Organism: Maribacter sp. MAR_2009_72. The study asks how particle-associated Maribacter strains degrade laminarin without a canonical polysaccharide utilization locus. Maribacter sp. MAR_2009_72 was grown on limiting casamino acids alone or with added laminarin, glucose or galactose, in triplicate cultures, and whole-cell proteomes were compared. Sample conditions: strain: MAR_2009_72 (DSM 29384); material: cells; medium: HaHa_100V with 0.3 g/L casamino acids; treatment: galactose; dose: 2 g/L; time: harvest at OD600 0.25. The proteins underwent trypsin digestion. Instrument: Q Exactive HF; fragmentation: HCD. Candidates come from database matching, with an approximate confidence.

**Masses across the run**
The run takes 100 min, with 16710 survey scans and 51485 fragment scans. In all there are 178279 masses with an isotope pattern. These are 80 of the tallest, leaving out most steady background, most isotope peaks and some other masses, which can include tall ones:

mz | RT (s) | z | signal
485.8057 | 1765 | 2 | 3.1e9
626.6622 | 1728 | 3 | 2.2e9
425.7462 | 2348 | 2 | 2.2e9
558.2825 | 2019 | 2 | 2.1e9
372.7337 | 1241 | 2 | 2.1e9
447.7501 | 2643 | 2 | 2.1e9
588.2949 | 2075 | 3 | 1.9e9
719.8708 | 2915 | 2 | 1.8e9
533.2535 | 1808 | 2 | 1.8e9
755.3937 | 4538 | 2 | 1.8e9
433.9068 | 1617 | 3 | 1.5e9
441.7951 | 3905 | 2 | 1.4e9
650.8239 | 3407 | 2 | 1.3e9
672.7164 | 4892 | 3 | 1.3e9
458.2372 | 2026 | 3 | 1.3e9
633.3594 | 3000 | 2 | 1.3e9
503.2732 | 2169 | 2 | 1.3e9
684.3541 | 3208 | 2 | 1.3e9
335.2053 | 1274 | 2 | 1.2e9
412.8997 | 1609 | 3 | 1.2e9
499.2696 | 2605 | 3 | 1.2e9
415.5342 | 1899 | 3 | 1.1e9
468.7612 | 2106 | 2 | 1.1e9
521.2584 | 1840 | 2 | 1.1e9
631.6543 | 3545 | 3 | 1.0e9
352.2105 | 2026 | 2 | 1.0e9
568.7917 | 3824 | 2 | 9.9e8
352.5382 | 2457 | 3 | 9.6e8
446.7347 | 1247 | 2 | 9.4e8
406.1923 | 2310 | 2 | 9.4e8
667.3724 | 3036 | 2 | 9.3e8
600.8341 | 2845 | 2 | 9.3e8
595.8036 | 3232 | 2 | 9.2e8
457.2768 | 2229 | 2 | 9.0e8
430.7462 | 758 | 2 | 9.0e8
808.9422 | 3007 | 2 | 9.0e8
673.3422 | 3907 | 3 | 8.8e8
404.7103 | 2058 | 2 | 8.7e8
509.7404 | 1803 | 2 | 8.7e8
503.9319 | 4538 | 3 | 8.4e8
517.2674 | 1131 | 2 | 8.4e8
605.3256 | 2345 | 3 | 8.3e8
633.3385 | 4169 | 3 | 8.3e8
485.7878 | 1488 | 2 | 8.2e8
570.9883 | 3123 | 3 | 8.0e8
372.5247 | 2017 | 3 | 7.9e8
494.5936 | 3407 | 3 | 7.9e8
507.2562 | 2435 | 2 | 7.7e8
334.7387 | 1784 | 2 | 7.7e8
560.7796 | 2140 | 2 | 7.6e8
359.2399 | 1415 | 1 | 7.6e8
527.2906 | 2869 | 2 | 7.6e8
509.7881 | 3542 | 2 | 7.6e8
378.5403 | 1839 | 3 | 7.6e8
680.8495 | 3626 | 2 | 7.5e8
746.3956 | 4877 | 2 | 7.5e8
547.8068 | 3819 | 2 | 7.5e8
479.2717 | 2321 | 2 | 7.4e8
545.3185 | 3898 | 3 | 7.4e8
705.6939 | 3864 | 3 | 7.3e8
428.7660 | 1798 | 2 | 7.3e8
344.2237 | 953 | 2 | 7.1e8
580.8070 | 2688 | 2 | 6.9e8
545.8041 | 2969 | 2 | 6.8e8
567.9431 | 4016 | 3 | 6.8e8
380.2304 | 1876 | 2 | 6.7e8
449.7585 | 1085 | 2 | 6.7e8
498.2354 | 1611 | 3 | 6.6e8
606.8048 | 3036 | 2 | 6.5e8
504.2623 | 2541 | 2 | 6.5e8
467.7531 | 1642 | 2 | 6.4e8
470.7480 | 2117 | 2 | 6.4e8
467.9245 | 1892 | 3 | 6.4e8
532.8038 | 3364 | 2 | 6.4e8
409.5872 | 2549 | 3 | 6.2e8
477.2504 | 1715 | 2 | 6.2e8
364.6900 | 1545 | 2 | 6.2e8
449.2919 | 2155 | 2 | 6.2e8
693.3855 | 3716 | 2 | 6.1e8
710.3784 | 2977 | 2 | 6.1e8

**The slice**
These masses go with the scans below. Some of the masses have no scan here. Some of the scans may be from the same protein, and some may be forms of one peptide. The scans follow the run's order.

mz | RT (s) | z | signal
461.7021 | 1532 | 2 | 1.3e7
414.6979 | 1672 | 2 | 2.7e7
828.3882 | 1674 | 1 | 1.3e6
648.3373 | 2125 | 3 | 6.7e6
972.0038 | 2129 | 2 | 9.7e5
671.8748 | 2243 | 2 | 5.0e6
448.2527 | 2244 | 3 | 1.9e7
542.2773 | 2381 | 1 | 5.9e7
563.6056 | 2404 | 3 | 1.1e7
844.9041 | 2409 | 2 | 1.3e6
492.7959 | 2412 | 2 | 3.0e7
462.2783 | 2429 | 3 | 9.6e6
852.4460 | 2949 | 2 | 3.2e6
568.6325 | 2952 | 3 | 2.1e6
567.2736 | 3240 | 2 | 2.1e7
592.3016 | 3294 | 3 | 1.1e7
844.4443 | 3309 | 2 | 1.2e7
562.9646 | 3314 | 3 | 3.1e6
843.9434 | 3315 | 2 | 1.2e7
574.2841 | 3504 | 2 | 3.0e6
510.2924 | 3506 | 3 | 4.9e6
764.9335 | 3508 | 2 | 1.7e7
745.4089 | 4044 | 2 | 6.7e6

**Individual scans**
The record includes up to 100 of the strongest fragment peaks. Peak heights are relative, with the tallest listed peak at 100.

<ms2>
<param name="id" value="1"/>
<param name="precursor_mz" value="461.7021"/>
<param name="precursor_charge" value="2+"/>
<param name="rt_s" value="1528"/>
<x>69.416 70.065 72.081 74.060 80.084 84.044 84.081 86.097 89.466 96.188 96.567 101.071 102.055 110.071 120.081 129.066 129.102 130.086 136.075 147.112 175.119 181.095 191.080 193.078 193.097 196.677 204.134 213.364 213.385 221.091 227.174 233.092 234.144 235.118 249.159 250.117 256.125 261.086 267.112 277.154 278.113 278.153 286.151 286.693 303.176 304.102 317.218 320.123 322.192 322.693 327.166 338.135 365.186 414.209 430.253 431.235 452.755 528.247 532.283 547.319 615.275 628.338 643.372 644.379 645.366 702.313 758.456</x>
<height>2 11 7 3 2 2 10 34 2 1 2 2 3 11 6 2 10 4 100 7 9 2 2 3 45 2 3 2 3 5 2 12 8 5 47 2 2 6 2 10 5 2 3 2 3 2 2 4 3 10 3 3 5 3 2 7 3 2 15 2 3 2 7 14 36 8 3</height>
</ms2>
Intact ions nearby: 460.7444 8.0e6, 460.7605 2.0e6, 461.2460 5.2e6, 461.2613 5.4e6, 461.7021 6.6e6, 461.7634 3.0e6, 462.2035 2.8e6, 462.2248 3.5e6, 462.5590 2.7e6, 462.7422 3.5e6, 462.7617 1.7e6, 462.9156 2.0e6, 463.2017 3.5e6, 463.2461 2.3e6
Peak labels:
y1 +K 147.112
y2 +S 234.144
y3 +M 365.186
y4 +Y 528.247
y5 +S 615.275
y6 +S 702.313
b2 +GY 221.091
y1-H2O 129.102
y1-NH3 130.086
a2 193.097
YSS-H2O internal 320.123
YSS internal 338.135
K-NH3 immonium 84.081
Y immonium 136.075
Call: GYSSYMSK
Match confidence: 99%

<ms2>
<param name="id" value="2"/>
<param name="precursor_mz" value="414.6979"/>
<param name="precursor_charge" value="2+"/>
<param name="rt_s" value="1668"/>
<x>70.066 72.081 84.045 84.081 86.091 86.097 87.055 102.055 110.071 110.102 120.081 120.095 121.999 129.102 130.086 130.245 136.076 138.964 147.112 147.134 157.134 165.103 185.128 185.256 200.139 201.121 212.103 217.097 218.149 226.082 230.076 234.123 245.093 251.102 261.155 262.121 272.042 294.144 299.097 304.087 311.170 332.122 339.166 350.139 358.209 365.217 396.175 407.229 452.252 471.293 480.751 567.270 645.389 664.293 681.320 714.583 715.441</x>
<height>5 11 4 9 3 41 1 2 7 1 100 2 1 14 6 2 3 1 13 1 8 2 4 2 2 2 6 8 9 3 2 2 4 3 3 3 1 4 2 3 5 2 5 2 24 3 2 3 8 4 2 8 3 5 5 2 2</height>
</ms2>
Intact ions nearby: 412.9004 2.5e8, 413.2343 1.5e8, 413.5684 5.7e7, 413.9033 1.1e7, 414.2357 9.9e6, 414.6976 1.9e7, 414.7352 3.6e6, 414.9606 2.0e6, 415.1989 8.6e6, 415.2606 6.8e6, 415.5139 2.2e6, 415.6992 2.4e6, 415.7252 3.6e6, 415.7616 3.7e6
Peak labels:
y1 +K 147.112
y2 +A 218.149
y3 +F 365.217
y4 +S 452.252
y5 +D 567.270
y6 +N 681.320
b2 +FN 262.121
y1-H2O 129.102
y1-NH3 130.086
y2-H2O 200.139
y2-NH3 201.121
y6-NH3 664.293
b2-NH3 245.093
a2 234.123
ND internal 230.076
K-NH3 immonium 84.081
N immonium 87.055
F immonium 120.081
Call: FNDSFAK
Match confidence: 99%

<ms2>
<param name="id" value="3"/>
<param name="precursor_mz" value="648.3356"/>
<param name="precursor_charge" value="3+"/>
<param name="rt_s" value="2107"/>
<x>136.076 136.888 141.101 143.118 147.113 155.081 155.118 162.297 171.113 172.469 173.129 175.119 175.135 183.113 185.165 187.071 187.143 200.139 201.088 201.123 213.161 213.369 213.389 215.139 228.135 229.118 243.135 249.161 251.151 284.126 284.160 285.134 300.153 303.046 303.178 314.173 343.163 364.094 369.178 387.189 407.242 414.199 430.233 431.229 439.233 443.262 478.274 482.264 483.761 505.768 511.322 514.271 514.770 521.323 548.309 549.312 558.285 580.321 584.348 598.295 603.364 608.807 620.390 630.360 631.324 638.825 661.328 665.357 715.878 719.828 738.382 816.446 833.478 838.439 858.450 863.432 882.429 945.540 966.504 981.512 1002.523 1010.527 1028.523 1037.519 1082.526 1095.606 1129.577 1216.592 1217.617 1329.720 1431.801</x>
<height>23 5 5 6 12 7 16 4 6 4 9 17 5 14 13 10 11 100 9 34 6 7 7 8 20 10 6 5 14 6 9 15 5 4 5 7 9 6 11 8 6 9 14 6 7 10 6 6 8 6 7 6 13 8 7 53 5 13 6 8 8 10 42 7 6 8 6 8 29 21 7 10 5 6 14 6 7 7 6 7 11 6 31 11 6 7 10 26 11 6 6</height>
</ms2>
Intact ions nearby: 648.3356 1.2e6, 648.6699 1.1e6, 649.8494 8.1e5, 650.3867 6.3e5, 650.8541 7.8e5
Peak labels:
y1 +K 147.113
y5 443.262
y6 +H 580.321
y8 +HV 816.446
y10 +PD 1028.523
y10^2 514.770
y11 +T 1129.577
y12 +S 1216.592
y12^2 608.807
y13^2 +I 665.357
y14^2 +T 715.878
y17^2 +DAV 858.450
b2 +NI 228.135
b3 +D 343.163
b4 +A 414.199
b17^2 863.432
y2-NH3 201.123
y10-H2O 1010.527
y10-H2O^2 505.768
a2 200.139
IDA internal 300.153
DAVT internal 387.189
Call: NIDAVTISTPDHVHGPAAK
Match confidence: 99%

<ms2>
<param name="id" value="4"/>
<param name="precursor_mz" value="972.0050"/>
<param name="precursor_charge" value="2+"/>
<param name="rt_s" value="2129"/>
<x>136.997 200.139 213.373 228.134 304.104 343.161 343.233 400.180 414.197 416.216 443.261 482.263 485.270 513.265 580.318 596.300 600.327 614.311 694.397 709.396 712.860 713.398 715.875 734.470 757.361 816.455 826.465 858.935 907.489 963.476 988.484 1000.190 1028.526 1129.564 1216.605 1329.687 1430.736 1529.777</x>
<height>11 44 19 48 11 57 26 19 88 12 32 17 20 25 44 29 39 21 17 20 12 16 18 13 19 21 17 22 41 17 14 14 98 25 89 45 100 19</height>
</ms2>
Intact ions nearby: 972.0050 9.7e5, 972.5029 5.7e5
The same neutral mass as scan 3, in a different charge state and at about the same time. Shared peaks include scan 3's b3, b4, y5, y6, y10, y11, y12 and y14^2.
Peak labels:
y5 443.261
y6 +H 580.318
y10 1028.526
y11 +T 1129.564
y12 +S 1216.605
y13 +I 1329.687
y14 +T 1430.736
y14^2 715.875
b2 +NI 228.134
b3 +D 343.161
b4 +A 414.197
b5 +V 513.265
b6 +T 614.311
b6-H2O 596.300
a2 200.139
a5 485.270
Call: NIDAVTISTPDHVHGPAAK
Match confidence: 99%

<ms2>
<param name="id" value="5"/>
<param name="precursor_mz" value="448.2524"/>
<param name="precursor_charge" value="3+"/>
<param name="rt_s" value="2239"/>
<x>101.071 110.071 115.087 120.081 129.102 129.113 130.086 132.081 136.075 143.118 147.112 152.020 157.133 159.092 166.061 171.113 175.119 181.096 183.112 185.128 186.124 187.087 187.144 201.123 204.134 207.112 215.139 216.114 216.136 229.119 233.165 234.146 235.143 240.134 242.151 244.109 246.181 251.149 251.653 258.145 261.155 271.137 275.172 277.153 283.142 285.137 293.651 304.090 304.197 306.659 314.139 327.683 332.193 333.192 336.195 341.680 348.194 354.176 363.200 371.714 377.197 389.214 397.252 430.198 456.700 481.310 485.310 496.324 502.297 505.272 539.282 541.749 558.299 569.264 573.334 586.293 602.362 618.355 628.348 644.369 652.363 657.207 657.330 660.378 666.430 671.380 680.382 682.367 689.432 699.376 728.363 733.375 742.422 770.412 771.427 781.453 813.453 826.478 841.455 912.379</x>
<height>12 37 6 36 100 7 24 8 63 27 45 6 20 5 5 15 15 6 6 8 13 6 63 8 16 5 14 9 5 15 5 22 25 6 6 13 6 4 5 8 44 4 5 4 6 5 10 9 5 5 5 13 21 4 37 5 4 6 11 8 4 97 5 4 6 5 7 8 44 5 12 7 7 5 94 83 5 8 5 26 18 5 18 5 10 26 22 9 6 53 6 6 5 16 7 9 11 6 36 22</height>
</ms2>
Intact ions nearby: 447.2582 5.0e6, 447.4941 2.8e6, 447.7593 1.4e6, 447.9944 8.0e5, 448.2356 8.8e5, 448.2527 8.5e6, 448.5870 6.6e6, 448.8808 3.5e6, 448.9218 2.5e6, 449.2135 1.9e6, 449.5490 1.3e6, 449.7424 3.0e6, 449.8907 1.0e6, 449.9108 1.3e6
Peak labels:
y1 +K 147.112
y2 +G 204.134
y3 +G 261.155
y4 +A 332.193
y5 +G 389.214
y6 +I 502.297
y6^2 251.653
y7 +A 573.334
y8 +A 644.369
b5 586.293
b5^2 293.651
b6 +I 699.376
b7 +A 770.412
b8 +A 841.455
y1-H2O 129.102
y1-NH3 130.086
y2-H2O 186.124
b5-NH3 569.264
b5-NH3^2 285.137
b6-NH3^2 341.680
b7-NH3^2 377.197
a5 558.299
a6 671.380
a7 742.422
a8 813.453
AIG internal 242.151
R immonium 129.113
Call: SDRLNIAAIGAGGK
Match confidence: 70%
Could also be: SDRLNLAAIGAGGK (prob. 30%)
Mass alone cannot separate the I and L versions.

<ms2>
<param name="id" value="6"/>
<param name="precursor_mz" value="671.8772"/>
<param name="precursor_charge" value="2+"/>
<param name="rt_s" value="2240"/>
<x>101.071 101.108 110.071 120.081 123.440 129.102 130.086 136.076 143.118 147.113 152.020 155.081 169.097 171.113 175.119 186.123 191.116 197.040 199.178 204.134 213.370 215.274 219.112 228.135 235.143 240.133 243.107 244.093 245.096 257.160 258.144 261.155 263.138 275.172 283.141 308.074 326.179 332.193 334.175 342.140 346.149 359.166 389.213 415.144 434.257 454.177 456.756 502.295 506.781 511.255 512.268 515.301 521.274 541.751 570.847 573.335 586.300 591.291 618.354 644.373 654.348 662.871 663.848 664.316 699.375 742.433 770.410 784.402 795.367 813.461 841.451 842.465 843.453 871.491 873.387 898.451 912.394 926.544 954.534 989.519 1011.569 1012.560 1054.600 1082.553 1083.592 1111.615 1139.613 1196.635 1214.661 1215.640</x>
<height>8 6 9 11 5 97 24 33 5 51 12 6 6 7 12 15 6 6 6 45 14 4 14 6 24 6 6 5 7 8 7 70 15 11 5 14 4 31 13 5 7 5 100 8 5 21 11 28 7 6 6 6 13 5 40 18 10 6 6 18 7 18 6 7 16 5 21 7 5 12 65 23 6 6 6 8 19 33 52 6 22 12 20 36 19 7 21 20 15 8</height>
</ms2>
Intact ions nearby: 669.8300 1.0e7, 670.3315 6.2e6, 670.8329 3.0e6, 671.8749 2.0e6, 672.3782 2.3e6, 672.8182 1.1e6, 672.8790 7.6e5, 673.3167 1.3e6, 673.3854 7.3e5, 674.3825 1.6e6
Peak labels:
y1 +K 147.113
y2 +G 204.134
y3 +G 261.155
y4 +A 332.193
y5 +G 389.213
y6 +I 502.295
y7 +A 573.335
y8 +A 644.373
y10 +NI 871.491
y12^2 +RL 570.847
b3 +SDR 359.166
b5 +LN 586.300
b6 +I 699.375
b7 +A 770.410
b8 +A 841.451
b9 +I 954.534
b10 +G 1011.569
b12 +AG 1139.613
b13 +G 1196.635
y1-H2O 129.102
y1-NH3 130.086
y2-H2O 186.123
b3-NH3 342.140
a8 813.461
a9 926.544
a12 1111.615
parent-H2O^2 662.871
IG-CO internal 143.118
IG internal 171.113
LN internal 228.135
GAGG internal 243.107
K immonium 101.108
Call: SDRLNIAAIGAGGK
Match confidence: 70%
Could also be: SDRLNLAAIGAGGK (prob. 30%)
Mass alone cannot separate the I and L versions.

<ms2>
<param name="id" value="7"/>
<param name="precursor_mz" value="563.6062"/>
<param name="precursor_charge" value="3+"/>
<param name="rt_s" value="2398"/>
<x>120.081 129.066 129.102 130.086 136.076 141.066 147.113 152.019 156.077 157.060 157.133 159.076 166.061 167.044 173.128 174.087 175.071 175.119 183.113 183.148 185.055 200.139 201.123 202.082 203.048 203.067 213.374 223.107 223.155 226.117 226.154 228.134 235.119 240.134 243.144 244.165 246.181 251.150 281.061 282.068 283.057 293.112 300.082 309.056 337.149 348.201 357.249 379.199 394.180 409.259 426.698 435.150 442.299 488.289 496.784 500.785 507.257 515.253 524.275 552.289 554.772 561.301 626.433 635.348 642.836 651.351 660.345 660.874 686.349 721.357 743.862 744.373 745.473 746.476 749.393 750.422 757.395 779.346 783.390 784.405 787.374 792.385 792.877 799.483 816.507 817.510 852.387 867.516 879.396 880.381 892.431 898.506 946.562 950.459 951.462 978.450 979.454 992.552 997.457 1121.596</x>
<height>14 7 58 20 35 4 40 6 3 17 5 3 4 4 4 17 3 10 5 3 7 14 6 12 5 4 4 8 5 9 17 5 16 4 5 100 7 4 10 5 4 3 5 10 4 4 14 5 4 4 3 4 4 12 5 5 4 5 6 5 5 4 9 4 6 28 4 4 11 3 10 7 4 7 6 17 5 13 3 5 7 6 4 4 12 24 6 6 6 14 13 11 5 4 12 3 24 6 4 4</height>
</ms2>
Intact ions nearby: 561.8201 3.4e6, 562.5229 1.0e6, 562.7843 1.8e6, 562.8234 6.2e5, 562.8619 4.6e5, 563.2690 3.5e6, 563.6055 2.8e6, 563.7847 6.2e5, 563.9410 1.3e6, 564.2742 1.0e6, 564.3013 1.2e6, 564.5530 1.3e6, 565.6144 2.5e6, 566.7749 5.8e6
Peak labels:
y1 +K 147.113
y2 +P 244.165
y3 +L 357.249
y4 +M 488.289
y5 +Y 651.351
y6 +V 750.422
y8 +NK 992.552
y8^2 496.784
y9 +E 1121.596
y9^2 561.301
y10^2 +Y 642.836
y11^2 +S 686.349
y12^2 +D 743.862
y13^2 +S 787.374
b2 +NS 202.082
y1-H2O 129.102
y1-NH3 130.086
y2-H2O 226.154
y9-H2O^2 552.289
b2-NH3 185.055
b3-NH3 300.082
a2 174.087
VYM internal 394.180
Y immonium 136.076
Call: NSDSYENKVYMLPK at M+1
Match confidence: 98%

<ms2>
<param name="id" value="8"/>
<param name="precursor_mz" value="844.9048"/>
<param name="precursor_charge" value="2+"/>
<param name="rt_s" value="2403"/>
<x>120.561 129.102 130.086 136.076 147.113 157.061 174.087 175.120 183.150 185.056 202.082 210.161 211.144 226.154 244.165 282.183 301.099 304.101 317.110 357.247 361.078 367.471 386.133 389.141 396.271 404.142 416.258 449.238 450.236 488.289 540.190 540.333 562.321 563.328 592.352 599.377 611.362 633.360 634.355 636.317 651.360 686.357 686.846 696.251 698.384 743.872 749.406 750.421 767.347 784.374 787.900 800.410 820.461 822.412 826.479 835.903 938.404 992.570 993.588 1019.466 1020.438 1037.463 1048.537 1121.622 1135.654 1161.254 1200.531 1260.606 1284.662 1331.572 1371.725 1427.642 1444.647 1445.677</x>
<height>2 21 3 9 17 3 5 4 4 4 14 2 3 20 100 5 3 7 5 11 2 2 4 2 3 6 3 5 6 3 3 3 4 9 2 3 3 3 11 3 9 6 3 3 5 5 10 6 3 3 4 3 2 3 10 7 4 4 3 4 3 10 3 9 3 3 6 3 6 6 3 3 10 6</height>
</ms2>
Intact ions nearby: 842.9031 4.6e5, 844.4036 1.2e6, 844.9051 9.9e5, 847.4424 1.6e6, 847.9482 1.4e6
Peak labels:
y1 +K 147.113
y2 +P 244.165
y3 +L 357.247
y4 +M 488.289
y5 +Y 651.360
y6 +V 750.421
y8 +NK 992.570
y9 +E 1121.622
y10 +Y 1284.662
y11 +S 1371.725
y11^2 686.357
y12^2 +D 743.872
b2 +NS 202.082
b3 +D 317.110
b4 +S 404.142
b6 +YE 696.251
b8 +NK 938.404
b9 +V 1037.463
b10 +Y 1200.531
b11 +M 1331.572
b12 +L 1444.647
y1-H2O 129.102
y1-NH3 130.086
b2-NH3 185.056
b4-H2O 386.133
b9-H2O 1019.466
b9-NH3 1020.438
b12-NH3 1427.642
a2 174.087
parent-NH3^2 835.903
LP-CO internal 183.150
LP internal 211.144
Y immonium 136.076
Call: NSDSYENKVYMLPK at M+1
Match confidence: 99%

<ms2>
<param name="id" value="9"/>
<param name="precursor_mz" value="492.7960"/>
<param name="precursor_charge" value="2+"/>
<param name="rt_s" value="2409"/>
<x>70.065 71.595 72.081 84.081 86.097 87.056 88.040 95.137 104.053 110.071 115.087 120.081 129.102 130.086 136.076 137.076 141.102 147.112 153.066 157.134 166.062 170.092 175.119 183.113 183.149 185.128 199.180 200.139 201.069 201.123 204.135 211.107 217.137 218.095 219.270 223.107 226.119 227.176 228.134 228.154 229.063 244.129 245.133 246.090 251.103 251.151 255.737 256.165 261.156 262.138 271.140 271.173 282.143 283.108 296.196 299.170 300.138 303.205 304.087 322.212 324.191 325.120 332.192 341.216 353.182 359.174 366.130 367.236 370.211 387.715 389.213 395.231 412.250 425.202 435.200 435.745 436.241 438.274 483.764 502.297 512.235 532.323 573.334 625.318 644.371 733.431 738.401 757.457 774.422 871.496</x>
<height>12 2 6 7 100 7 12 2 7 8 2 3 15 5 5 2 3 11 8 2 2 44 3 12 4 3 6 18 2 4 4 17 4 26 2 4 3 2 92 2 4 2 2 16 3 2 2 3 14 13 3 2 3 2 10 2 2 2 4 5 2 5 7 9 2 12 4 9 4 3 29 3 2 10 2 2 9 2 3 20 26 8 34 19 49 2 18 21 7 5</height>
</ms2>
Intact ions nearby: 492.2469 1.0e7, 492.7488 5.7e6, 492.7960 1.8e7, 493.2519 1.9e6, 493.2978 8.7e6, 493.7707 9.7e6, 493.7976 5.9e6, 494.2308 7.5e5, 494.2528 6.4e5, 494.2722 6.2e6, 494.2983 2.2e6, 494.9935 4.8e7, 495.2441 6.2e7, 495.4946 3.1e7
Peak labels:
y1 +K 147.112
y2 +G 204.135
y3 +G 261.156
y4 +A 332.192
y5 +G 389.213
y6 +I 502.297
y7 +A 573.334
y8 +A 644.371
y9 +I 757.457
y10 +N 871.496
b2 +LN 228.134
b3 +I 341.216
b4 +A 412.250
y1-H2O 129.102
y1-NH3 130.086
y3-NH3 244.129
b2-NH3 211.107
b3-NH3 324.191
b4-NH3 395.231
a2 200.139
IA-CO internal 157.134
IA internal 185.128
IAA internal 256.165
NIA internal 299.170
K-NH3 immonium 84.081
L/I immonium 86.097
N immonium 87.056
Call: LNIAAIGAGGK
Match confidence: 65%
Could also be: LNLAAIGAGGK (prob. 30%)
Mass alone cannot separate the I and L versions.

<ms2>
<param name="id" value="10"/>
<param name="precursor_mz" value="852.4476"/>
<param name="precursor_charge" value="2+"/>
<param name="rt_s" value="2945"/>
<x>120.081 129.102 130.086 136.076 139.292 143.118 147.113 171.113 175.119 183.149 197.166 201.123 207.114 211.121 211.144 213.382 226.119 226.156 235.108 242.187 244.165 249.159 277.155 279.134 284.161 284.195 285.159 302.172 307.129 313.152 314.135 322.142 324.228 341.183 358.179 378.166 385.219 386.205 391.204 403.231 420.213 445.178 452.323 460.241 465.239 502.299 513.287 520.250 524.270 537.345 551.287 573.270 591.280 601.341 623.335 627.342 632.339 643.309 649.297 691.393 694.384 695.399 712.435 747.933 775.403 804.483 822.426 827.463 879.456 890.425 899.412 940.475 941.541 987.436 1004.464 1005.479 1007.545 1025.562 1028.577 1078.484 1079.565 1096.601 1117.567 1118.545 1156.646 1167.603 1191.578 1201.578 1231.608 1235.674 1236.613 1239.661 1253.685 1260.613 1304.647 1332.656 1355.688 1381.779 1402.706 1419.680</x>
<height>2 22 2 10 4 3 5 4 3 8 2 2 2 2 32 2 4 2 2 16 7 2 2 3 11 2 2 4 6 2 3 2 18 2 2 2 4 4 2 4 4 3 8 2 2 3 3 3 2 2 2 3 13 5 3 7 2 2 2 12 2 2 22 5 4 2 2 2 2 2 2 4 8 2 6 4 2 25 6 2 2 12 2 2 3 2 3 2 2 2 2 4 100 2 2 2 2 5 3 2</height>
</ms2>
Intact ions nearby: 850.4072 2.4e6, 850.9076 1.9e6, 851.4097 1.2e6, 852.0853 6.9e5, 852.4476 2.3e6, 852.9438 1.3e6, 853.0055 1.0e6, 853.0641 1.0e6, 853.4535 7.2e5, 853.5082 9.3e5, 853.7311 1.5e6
Peak labels:
y1 +K 147.113
y2 +P 244.165
y3 +M[+15.9949] 391.204
y5 +PL 601.341
y7 +SS 775.403
y8 +D 890.425
y9 +N 1004.464
y10 +I 1117.567
y11 +N 1231.608
y12 +T 1332.656
y13 +S 1419.680
b2 +GI 171.113
b3 +I 284.195
y1-H2O 129.102
y1-NH3 130.086
y2-H2O 226.156
y9-CH4SO 940.475
y9-NH3 987.436
y11-CH4SO 1167.603
y13-CH4SO 1355.688
a2 143.118
Call: GIISTNINDSSPLM[+15.9949]PK at M+1
Match confidence: 90%

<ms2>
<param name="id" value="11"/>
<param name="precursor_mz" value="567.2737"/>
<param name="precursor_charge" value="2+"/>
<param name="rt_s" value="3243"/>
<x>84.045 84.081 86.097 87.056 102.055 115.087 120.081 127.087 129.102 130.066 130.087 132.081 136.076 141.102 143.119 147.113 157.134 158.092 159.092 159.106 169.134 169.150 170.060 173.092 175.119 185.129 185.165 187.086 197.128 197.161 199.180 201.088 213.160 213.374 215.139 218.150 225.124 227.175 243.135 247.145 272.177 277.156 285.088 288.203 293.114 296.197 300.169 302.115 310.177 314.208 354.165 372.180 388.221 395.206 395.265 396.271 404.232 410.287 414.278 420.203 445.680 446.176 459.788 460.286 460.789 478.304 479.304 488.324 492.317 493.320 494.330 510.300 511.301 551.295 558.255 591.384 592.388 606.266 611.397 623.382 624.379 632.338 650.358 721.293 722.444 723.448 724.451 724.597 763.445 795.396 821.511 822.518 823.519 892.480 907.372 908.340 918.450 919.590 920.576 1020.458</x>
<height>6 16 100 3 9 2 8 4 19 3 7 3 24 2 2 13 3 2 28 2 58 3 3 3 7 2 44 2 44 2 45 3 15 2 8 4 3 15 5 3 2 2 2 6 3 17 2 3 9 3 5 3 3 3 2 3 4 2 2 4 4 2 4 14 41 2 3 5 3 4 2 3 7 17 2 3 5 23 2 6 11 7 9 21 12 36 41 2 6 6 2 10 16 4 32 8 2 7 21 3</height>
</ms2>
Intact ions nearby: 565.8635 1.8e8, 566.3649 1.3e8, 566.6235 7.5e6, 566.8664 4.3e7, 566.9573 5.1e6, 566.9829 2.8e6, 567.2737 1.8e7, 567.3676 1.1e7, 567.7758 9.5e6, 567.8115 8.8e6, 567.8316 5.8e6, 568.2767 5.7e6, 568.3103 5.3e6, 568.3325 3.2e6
Peak labels:
y1 +R 175.119
y3 +NM 420.203
y5 +GE 606.266
y6 +D 721.293
y7 +W 907.372
y8 +L 1020.458
b2 +LL 227.175
y1-NH3 158.092
y7-NH3^2 445.680
a2 199.180
E-H2O immonium 84.045
L/I immonium 86.097
N immonium 87.056
E immonium 102.055
W immonium 159.092
Call: LLWDGENMR
Match confidence: 95%
Further peaks fit a co-eluting peptide: ELELVGVGYR (2+), giving b2 243.135, y3 395.206, y5 551.295, y6 650.358, y7 763.445

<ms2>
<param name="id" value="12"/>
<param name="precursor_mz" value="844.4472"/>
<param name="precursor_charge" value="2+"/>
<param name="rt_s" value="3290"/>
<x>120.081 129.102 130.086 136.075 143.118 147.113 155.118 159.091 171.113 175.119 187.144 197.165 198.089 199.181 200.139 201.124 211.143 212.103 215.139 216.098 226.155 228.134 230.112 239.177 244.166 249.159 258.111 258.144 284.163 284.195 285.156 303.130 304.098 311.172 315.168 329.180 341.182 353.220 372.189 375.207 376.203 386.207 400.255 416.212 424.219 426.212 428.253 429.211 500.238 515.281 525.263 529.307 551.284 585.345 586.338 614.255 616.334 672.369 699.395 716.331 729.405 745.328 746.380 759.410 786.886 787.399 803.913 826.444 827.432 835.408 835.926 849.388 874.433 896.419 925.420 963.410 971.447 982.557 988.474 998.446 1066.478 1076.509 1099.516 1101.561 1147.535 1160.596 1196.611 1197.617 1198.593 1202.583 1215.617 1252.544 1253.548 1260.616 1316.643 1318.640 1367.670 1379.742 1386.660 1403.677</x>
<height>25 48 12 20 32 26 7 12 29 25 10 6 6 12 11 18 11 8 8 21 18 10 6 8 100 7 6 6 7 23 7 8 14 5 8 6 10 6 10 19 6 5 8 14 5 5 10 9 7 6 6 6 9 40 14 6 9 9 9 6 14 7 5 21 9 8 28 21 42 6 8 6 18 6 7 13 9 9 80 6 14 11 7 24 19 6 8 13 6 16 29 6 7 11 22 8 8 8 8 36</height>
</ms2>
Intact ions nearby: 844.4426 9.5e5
Peak labels:
y1 +K 147.113
y2 +P 244.166
y3 +M 375.207
y5 +PL 585.345
y6 +S 672.369
y7 +S 759.410
y8 +D 874.433
y9 +N 988.474
y10 +I 1101.561
y10^2 551.284
y11 +N 1215.617
y12 +T 1316.643
y13 +S 1403.677
b2 +GI 171.113
b3 +I 284.195
b7 699.395
y1-H2O 129.102
y1-NH3 130.086
y2-H2O 226.155
y8-NH3^2 429.211
y9-NH3 971.447
y11-H2O 1197.617
y11-NH3 1198.593
y13-NH3 1386.660
b4-H2O 353.220
a2 143.118
TN-H2O internal 198.089
NI-CO internal 200.139
IS internal 201.124
PL internal 211.143
TN internal 216.098
NI internal 228.134
STN internal 303.130
TNI-H2O internal 311.172
TNI internal 329.180
ISTN internal 416.212
Call: GIISTNINDSSPLMPK at M+1
Match confidence: 99%

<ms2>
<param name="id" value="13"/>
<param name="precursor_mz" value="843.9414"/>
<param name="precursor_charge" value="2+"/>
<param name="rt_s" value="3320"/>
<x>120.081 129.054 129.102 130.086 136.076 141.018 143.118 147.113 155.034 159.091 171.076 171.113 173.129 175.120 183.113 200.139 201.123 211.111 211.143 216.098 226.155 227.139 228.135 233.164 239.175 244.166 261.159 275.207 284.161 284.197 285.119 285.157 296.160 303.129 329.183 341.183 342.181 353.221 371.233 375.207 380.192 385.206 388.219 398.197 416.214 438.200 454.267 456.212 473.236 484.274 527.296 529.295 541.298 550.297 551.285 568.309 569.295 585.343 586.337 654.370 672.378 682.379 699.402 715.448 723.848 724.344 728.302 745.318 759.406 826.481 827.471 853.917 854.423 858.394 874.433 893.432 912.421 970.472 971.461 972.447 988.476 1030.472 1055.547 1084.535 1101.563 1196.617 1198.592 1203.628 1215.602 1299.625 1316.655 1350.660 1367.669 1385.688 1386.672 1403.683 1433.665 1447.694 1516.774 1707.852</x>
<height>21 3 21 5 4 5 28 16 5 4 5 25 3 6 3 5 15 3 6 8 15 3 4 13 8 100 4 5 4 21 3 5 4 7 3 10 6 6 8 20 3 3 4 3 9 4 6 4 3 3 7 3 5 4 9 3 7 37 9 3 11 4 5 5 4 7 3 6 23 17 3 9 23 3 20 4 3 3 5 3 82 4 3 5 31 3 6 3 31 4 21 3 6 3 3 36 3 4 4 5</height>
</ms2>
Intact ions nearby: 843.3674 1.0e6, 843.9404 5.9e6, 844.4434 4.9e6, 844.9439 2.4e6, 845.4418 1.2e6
Peak labels:
y1 +K 147.113
y2 +P 244.166
y3 +M 375.207
y5 +PL 585.343
y6 +S 672.378
y7 +S 759.406
y8 +D 874.433
y9 +N 988.476
y10 +I 1101.563
y10^2 551.285
y11 +N 1215.602
y12 +T 1316.655
y13 +S 1403.683
y14 +I 1516.774
b2 +GI 171.113
b3 +I 284.197
b7 699.402
y1-H2O 129.102
y1-NH3 130.086
y2-H2O 226.155
y2-NH3 227.139
y6-H2O 654.370
y9-H2O 970.472
y12-NH3 1299.625
b4-H2O 353.221
b5-H2O 454.267
b6-H2O 568.309
b6-NH3 569.295
b7-NH3 682.379
b11-H2O 1084.535
a2 143.118
IS-CO internal 173.129
IS-H2O internal 183.113
NI-CO internal 200.139
IS internal 201.123
PL internal 211.143
TN internal 216.098
NI internal 228.135
STN-H2O internal 285.119
STN internal 303.129
TNI internal 329.183
SSPL internal 385.206
ISTN internal 416.214
Call: GIISTNINDSSPLMPK
Match confidence: 99%

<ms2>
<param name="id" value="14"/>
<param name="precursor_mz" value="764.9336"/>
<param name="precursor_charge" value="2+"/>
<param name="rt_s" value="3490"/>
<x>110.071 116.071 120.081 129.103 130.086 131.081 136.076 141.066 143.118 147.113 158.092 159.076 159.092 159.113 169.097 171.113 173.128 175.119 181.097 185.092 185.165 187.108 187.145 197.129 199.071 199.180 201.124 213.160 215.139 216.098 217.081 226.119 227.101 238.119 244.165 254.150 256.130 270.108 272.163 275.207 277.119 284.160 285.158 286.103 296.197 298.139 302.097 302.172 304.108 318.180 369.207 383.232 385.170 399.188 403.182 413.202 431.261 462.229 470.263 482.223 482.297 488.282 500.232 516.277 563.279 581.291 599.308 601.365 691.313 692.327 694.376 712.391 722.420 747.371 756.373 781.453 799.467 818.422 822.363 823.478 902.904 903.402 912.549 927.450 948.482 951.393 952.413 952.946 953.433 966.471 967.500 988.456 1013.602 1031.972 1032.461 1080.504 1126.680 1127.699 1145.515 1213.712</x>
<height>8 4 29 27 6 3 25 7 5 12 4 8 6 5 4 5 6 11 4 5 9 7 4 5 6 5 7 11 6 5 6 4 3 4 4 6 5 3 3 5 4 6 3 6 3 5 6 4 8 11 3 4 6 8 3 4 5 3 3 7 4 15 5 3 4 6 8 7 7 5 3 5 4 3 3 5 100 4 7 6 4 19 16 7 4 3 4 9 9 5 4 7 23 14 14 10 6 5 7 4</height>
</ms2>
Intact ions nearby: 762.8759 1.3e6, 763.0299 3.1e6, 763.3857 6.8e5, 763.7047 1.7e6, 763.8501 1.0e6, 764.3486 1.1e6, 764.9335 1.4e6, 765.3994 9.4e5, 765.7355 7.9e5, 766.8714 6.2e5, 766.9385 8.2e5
Peak labels:
y1 +K 147.113
y4 +GGG 318.180
y5 +I 431.261
y6 +G 488.282
y7 +I 601.365
y9 +PT 799.467
y10 +I 912.549
y11 +T 1013.602
y12 +L 1126.680
y13 +S 1213.712
b2 +VS 187.108
b4 +ES 403.182
y1-H2O 129.103
y1-NH3 130.086
y9-H2O 781.453
b2-H2O 169.097
b3-H2O 298.139
b4-H2O 385.170
b6-H2O 599.308
b7-H2O 712.391
a2 159.113
TIG-H2O internal 254.150
TIG internal 272.163
SLT-H2O internal 284.160
GIGG internal 285.158
SLT internal 302.172
PTIGI internal 482.297
Call: VSESLTIPTIGIGGGK
Match confidence: 99%

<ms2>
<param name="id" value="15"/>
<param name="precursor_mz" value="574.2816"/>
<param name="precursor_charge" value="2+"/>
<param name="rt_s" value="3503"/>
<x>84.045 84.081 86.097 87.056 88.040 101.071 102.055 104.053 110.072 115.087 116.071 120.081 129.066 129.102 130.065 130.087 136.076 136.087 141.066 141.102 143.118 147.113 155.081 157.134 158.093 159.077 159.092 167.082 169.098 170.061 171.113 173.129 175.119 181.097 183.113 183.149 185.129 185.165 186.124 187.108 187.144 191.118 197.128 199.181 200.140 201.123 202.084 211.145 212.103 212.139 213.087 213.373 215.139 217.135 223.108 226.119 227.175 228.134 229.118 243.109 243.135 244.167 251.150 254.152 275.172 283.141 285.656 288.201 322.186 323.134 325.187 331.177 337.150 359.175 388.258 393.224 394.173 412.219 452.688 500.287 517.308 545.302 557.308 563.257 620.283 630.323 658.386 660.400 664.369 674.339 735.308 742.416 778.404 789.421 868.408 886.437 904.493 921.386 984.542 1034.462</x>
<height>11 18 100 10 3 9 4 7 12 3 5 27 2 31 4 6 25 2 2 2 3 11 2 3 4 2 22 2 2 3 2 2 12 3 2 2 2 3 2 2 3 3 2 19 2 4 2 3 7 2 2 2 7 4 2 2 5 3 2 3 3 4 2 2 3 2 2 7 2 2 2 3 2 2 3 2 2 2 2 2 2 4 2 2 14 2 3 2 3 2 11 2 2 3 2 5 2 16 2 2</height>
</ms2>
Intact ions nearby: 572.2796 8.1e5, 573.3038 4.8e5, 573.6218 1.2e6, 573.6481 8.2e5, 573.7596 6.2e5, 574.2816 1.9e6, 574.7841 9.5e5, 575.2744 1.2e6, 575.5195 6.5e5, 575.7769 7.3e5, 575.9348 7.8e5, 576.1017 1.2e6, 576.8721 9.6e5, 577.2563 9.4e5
Relative to scan 11, the neutral mass is about 14.02 Da heavier. Recurring here: that scan's b2 and y1. Moved by the same mass: scan 11's y5 to 620.283, y6 to 735.308, y7 to 921.386, y8 to 1034.462.
Peak labels:
y1 +R 175.119
y4 +E[+14.0157]NM 563.257
y5 +G 620.283
y6 +D 735.308
y7 +W 921.386
y8 +L 1034.462
b2 +LL 227.175
y1-NH3 158.093
y7-NH3^2 452.688
a2 199.181
L/I immonium 86.097
N immonium 87.056
D immonium 88.040
M immonium 104.053
W immonium 159.092
Call: LLWDGE[+14.0157]NMR
Match confidence: 70%

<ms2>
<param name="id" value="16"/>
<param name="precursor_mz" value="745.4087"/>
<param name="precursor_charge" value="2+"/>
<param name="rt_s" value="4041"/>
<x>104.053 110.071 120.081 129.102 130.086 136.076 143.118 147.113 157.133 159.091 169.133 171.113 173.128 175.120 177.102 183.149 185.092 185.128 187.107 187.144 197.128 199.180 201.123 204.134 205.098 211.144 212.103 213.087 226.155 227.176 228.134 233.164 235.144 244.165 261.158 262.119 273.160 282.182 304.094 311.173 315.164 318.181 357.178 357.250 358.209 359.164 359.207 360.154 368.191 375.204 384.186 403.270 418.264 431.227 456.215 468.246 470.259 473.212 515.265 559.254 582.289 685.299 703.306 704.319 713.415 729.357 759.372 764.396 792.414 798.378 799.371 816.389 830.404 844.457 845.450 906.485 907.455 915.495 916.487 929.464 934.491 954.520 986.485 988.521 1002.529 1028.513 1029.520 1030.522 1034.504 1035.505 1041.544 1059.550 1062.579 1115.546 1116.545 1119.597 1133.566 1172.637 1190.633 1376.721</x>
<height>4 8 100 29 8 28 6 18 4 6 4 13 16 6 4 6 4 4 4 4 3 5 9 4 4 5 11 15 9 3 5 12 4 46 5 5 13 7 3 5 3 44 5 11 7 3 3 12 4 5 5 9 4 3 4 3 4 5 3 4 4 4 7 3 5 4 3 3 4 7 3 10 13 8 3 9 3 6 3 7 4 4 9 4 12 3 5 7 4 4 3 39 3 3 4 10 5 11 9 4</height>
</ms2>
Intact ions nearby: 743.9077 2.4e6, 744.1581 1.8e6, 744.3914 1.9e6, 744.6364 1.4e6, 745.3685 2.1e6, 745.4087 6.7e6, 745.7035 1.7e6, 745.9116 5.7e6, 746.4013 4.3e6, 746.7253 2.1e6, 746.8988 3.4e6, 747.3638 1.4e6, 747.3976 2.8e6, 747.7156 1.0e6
Peak labels:
y1 +K 147.113
y2 +P 244.165
y3 +I 357.250
y6 +QEV 713.415
y7 +M 844.457
y8 +A 915.495
y9 +S 1002.529
y10 +G 1059.550
y11 +L 1172.637
y13 +GF 1376.721
b2 +IG 171.113
b3 +F 318.181
b10 1034.504
b11 +V 1133.566
y1-H2O 129.102
y1-NH3 130.086
y2-H2O 226.155
y10-H2O 1041.544
b11-H2O 1115.546
b11-NH3 1116.545
a2 143.118
GF-CO internal 177.102
IP-CO internal 183.149
GF internal 205.098
IP internal 211.144
FL-CO internal 233.164
FL internal 261.158
QEV internal 357.178
GFLG internal 375.204
QEVI internal 470.259
M immonium 104.053
F immonium 120.081
b10 M+1 1035.505
Call: IGFLGSAMQEVIPK
Match confidence: 99%

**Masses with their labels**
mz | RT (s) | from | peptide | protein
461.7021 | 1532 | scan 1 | GYSSYMSK | -
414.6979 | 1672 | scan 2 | FNDSFAK | -
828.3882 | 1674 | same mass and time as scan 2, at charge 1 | FNDSFAK | -
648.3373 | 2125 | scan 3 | NIDAVTISTPDHVHGPAAK | Gfo/Idh/MocA family oxidoreductase (A0ABU7ISN6)
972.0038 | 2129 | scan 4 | NIDAVTISTPDHVHGPAAK | Gfo/Idh/MocA family oxidoreductase (A0ABU7ISN6)
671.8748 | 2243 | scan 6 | SDRLNIAAIGAGGK (I or L uncertain) | Gfo/Idh/MocA family oxidoreductase (A0ABU7ISN6)
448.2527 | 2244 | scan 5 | SDRLNIAAIGAGGK (I or L uncertain) | Gfo/Idh/MocA family oxidoreductase (A0ABU7ISN6)
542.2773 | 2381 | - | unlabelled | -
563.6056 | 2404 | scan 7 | NSDSYENKVYMLPK at M+1 | -
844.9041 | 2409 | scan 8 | NSDSYENKVYMLPK at M+1 | -
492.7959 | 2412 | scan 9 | LNIAAIGAGGK (I or L uncertain) | Gfo/Idh/MocA family oxidoreductase (A0ABU7ISN6)
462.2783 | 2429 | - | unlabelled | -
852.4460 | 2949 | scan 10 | GIISTNINDSSPLM[+15.9949]PK at M+1 | Gfo/Idh/MocA family oxidoreductase (A0ABU7ISN6)
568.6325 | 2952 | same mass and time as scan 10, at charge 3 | GIISTNINDSSPLM[+15.9949]PK at M+1 | Gfo/Idh/MocA family oxidoreductase (A0ABU7ISN6)
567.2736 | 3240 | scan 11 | LLWDGENMR | Gfo/Idh/MocA family oxidoreductase (A0ABU7ISN6)
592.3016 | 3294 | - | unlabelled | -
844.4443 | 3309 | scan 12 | GIISTNINDSSPLMPK at M+1 | Gfo/Idh/MocA family oxidoreductase (A0ABU7ISN6)
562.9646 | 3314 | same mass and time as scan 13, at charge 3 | GIISTNINDSSPLMPK | Gfo/Idh/MocA family oxidoreductase (A0ABU7ISN6)
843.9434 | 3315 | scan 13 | GIISTNINDSSPLMPK | Gfo/Idh/MocA family oxidoreductase (A0ABU7ISN6)
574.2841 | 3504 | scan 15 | LLWDGE[+14.0157]NMR (uncertain) | Gfo/Idh/MocA family oxidoreductase (A0ABU7ISN6), if the peptide is right
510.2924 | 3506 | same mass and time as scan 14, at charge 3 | VSESLTIPTIGIGGGK | -
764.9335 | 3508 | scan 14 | VSESLTIPTIGIGGGK | -
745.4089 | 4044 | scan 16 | IGFLGSAMQEVIPK | -

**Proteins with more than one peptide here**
- Scans 3, 4, 5, 6, 9, 10, 11, 12 and 13: 5 peptides of Gfo/Idh/MocA family oxidoreductase (V1I91_07925, A0ABU7ISN6, Maribacter cobaltidurans). These scans cover residues 43-56, 109-127, 357-372 and 459-467 of its 488 residues. Scan 15 may belong here too.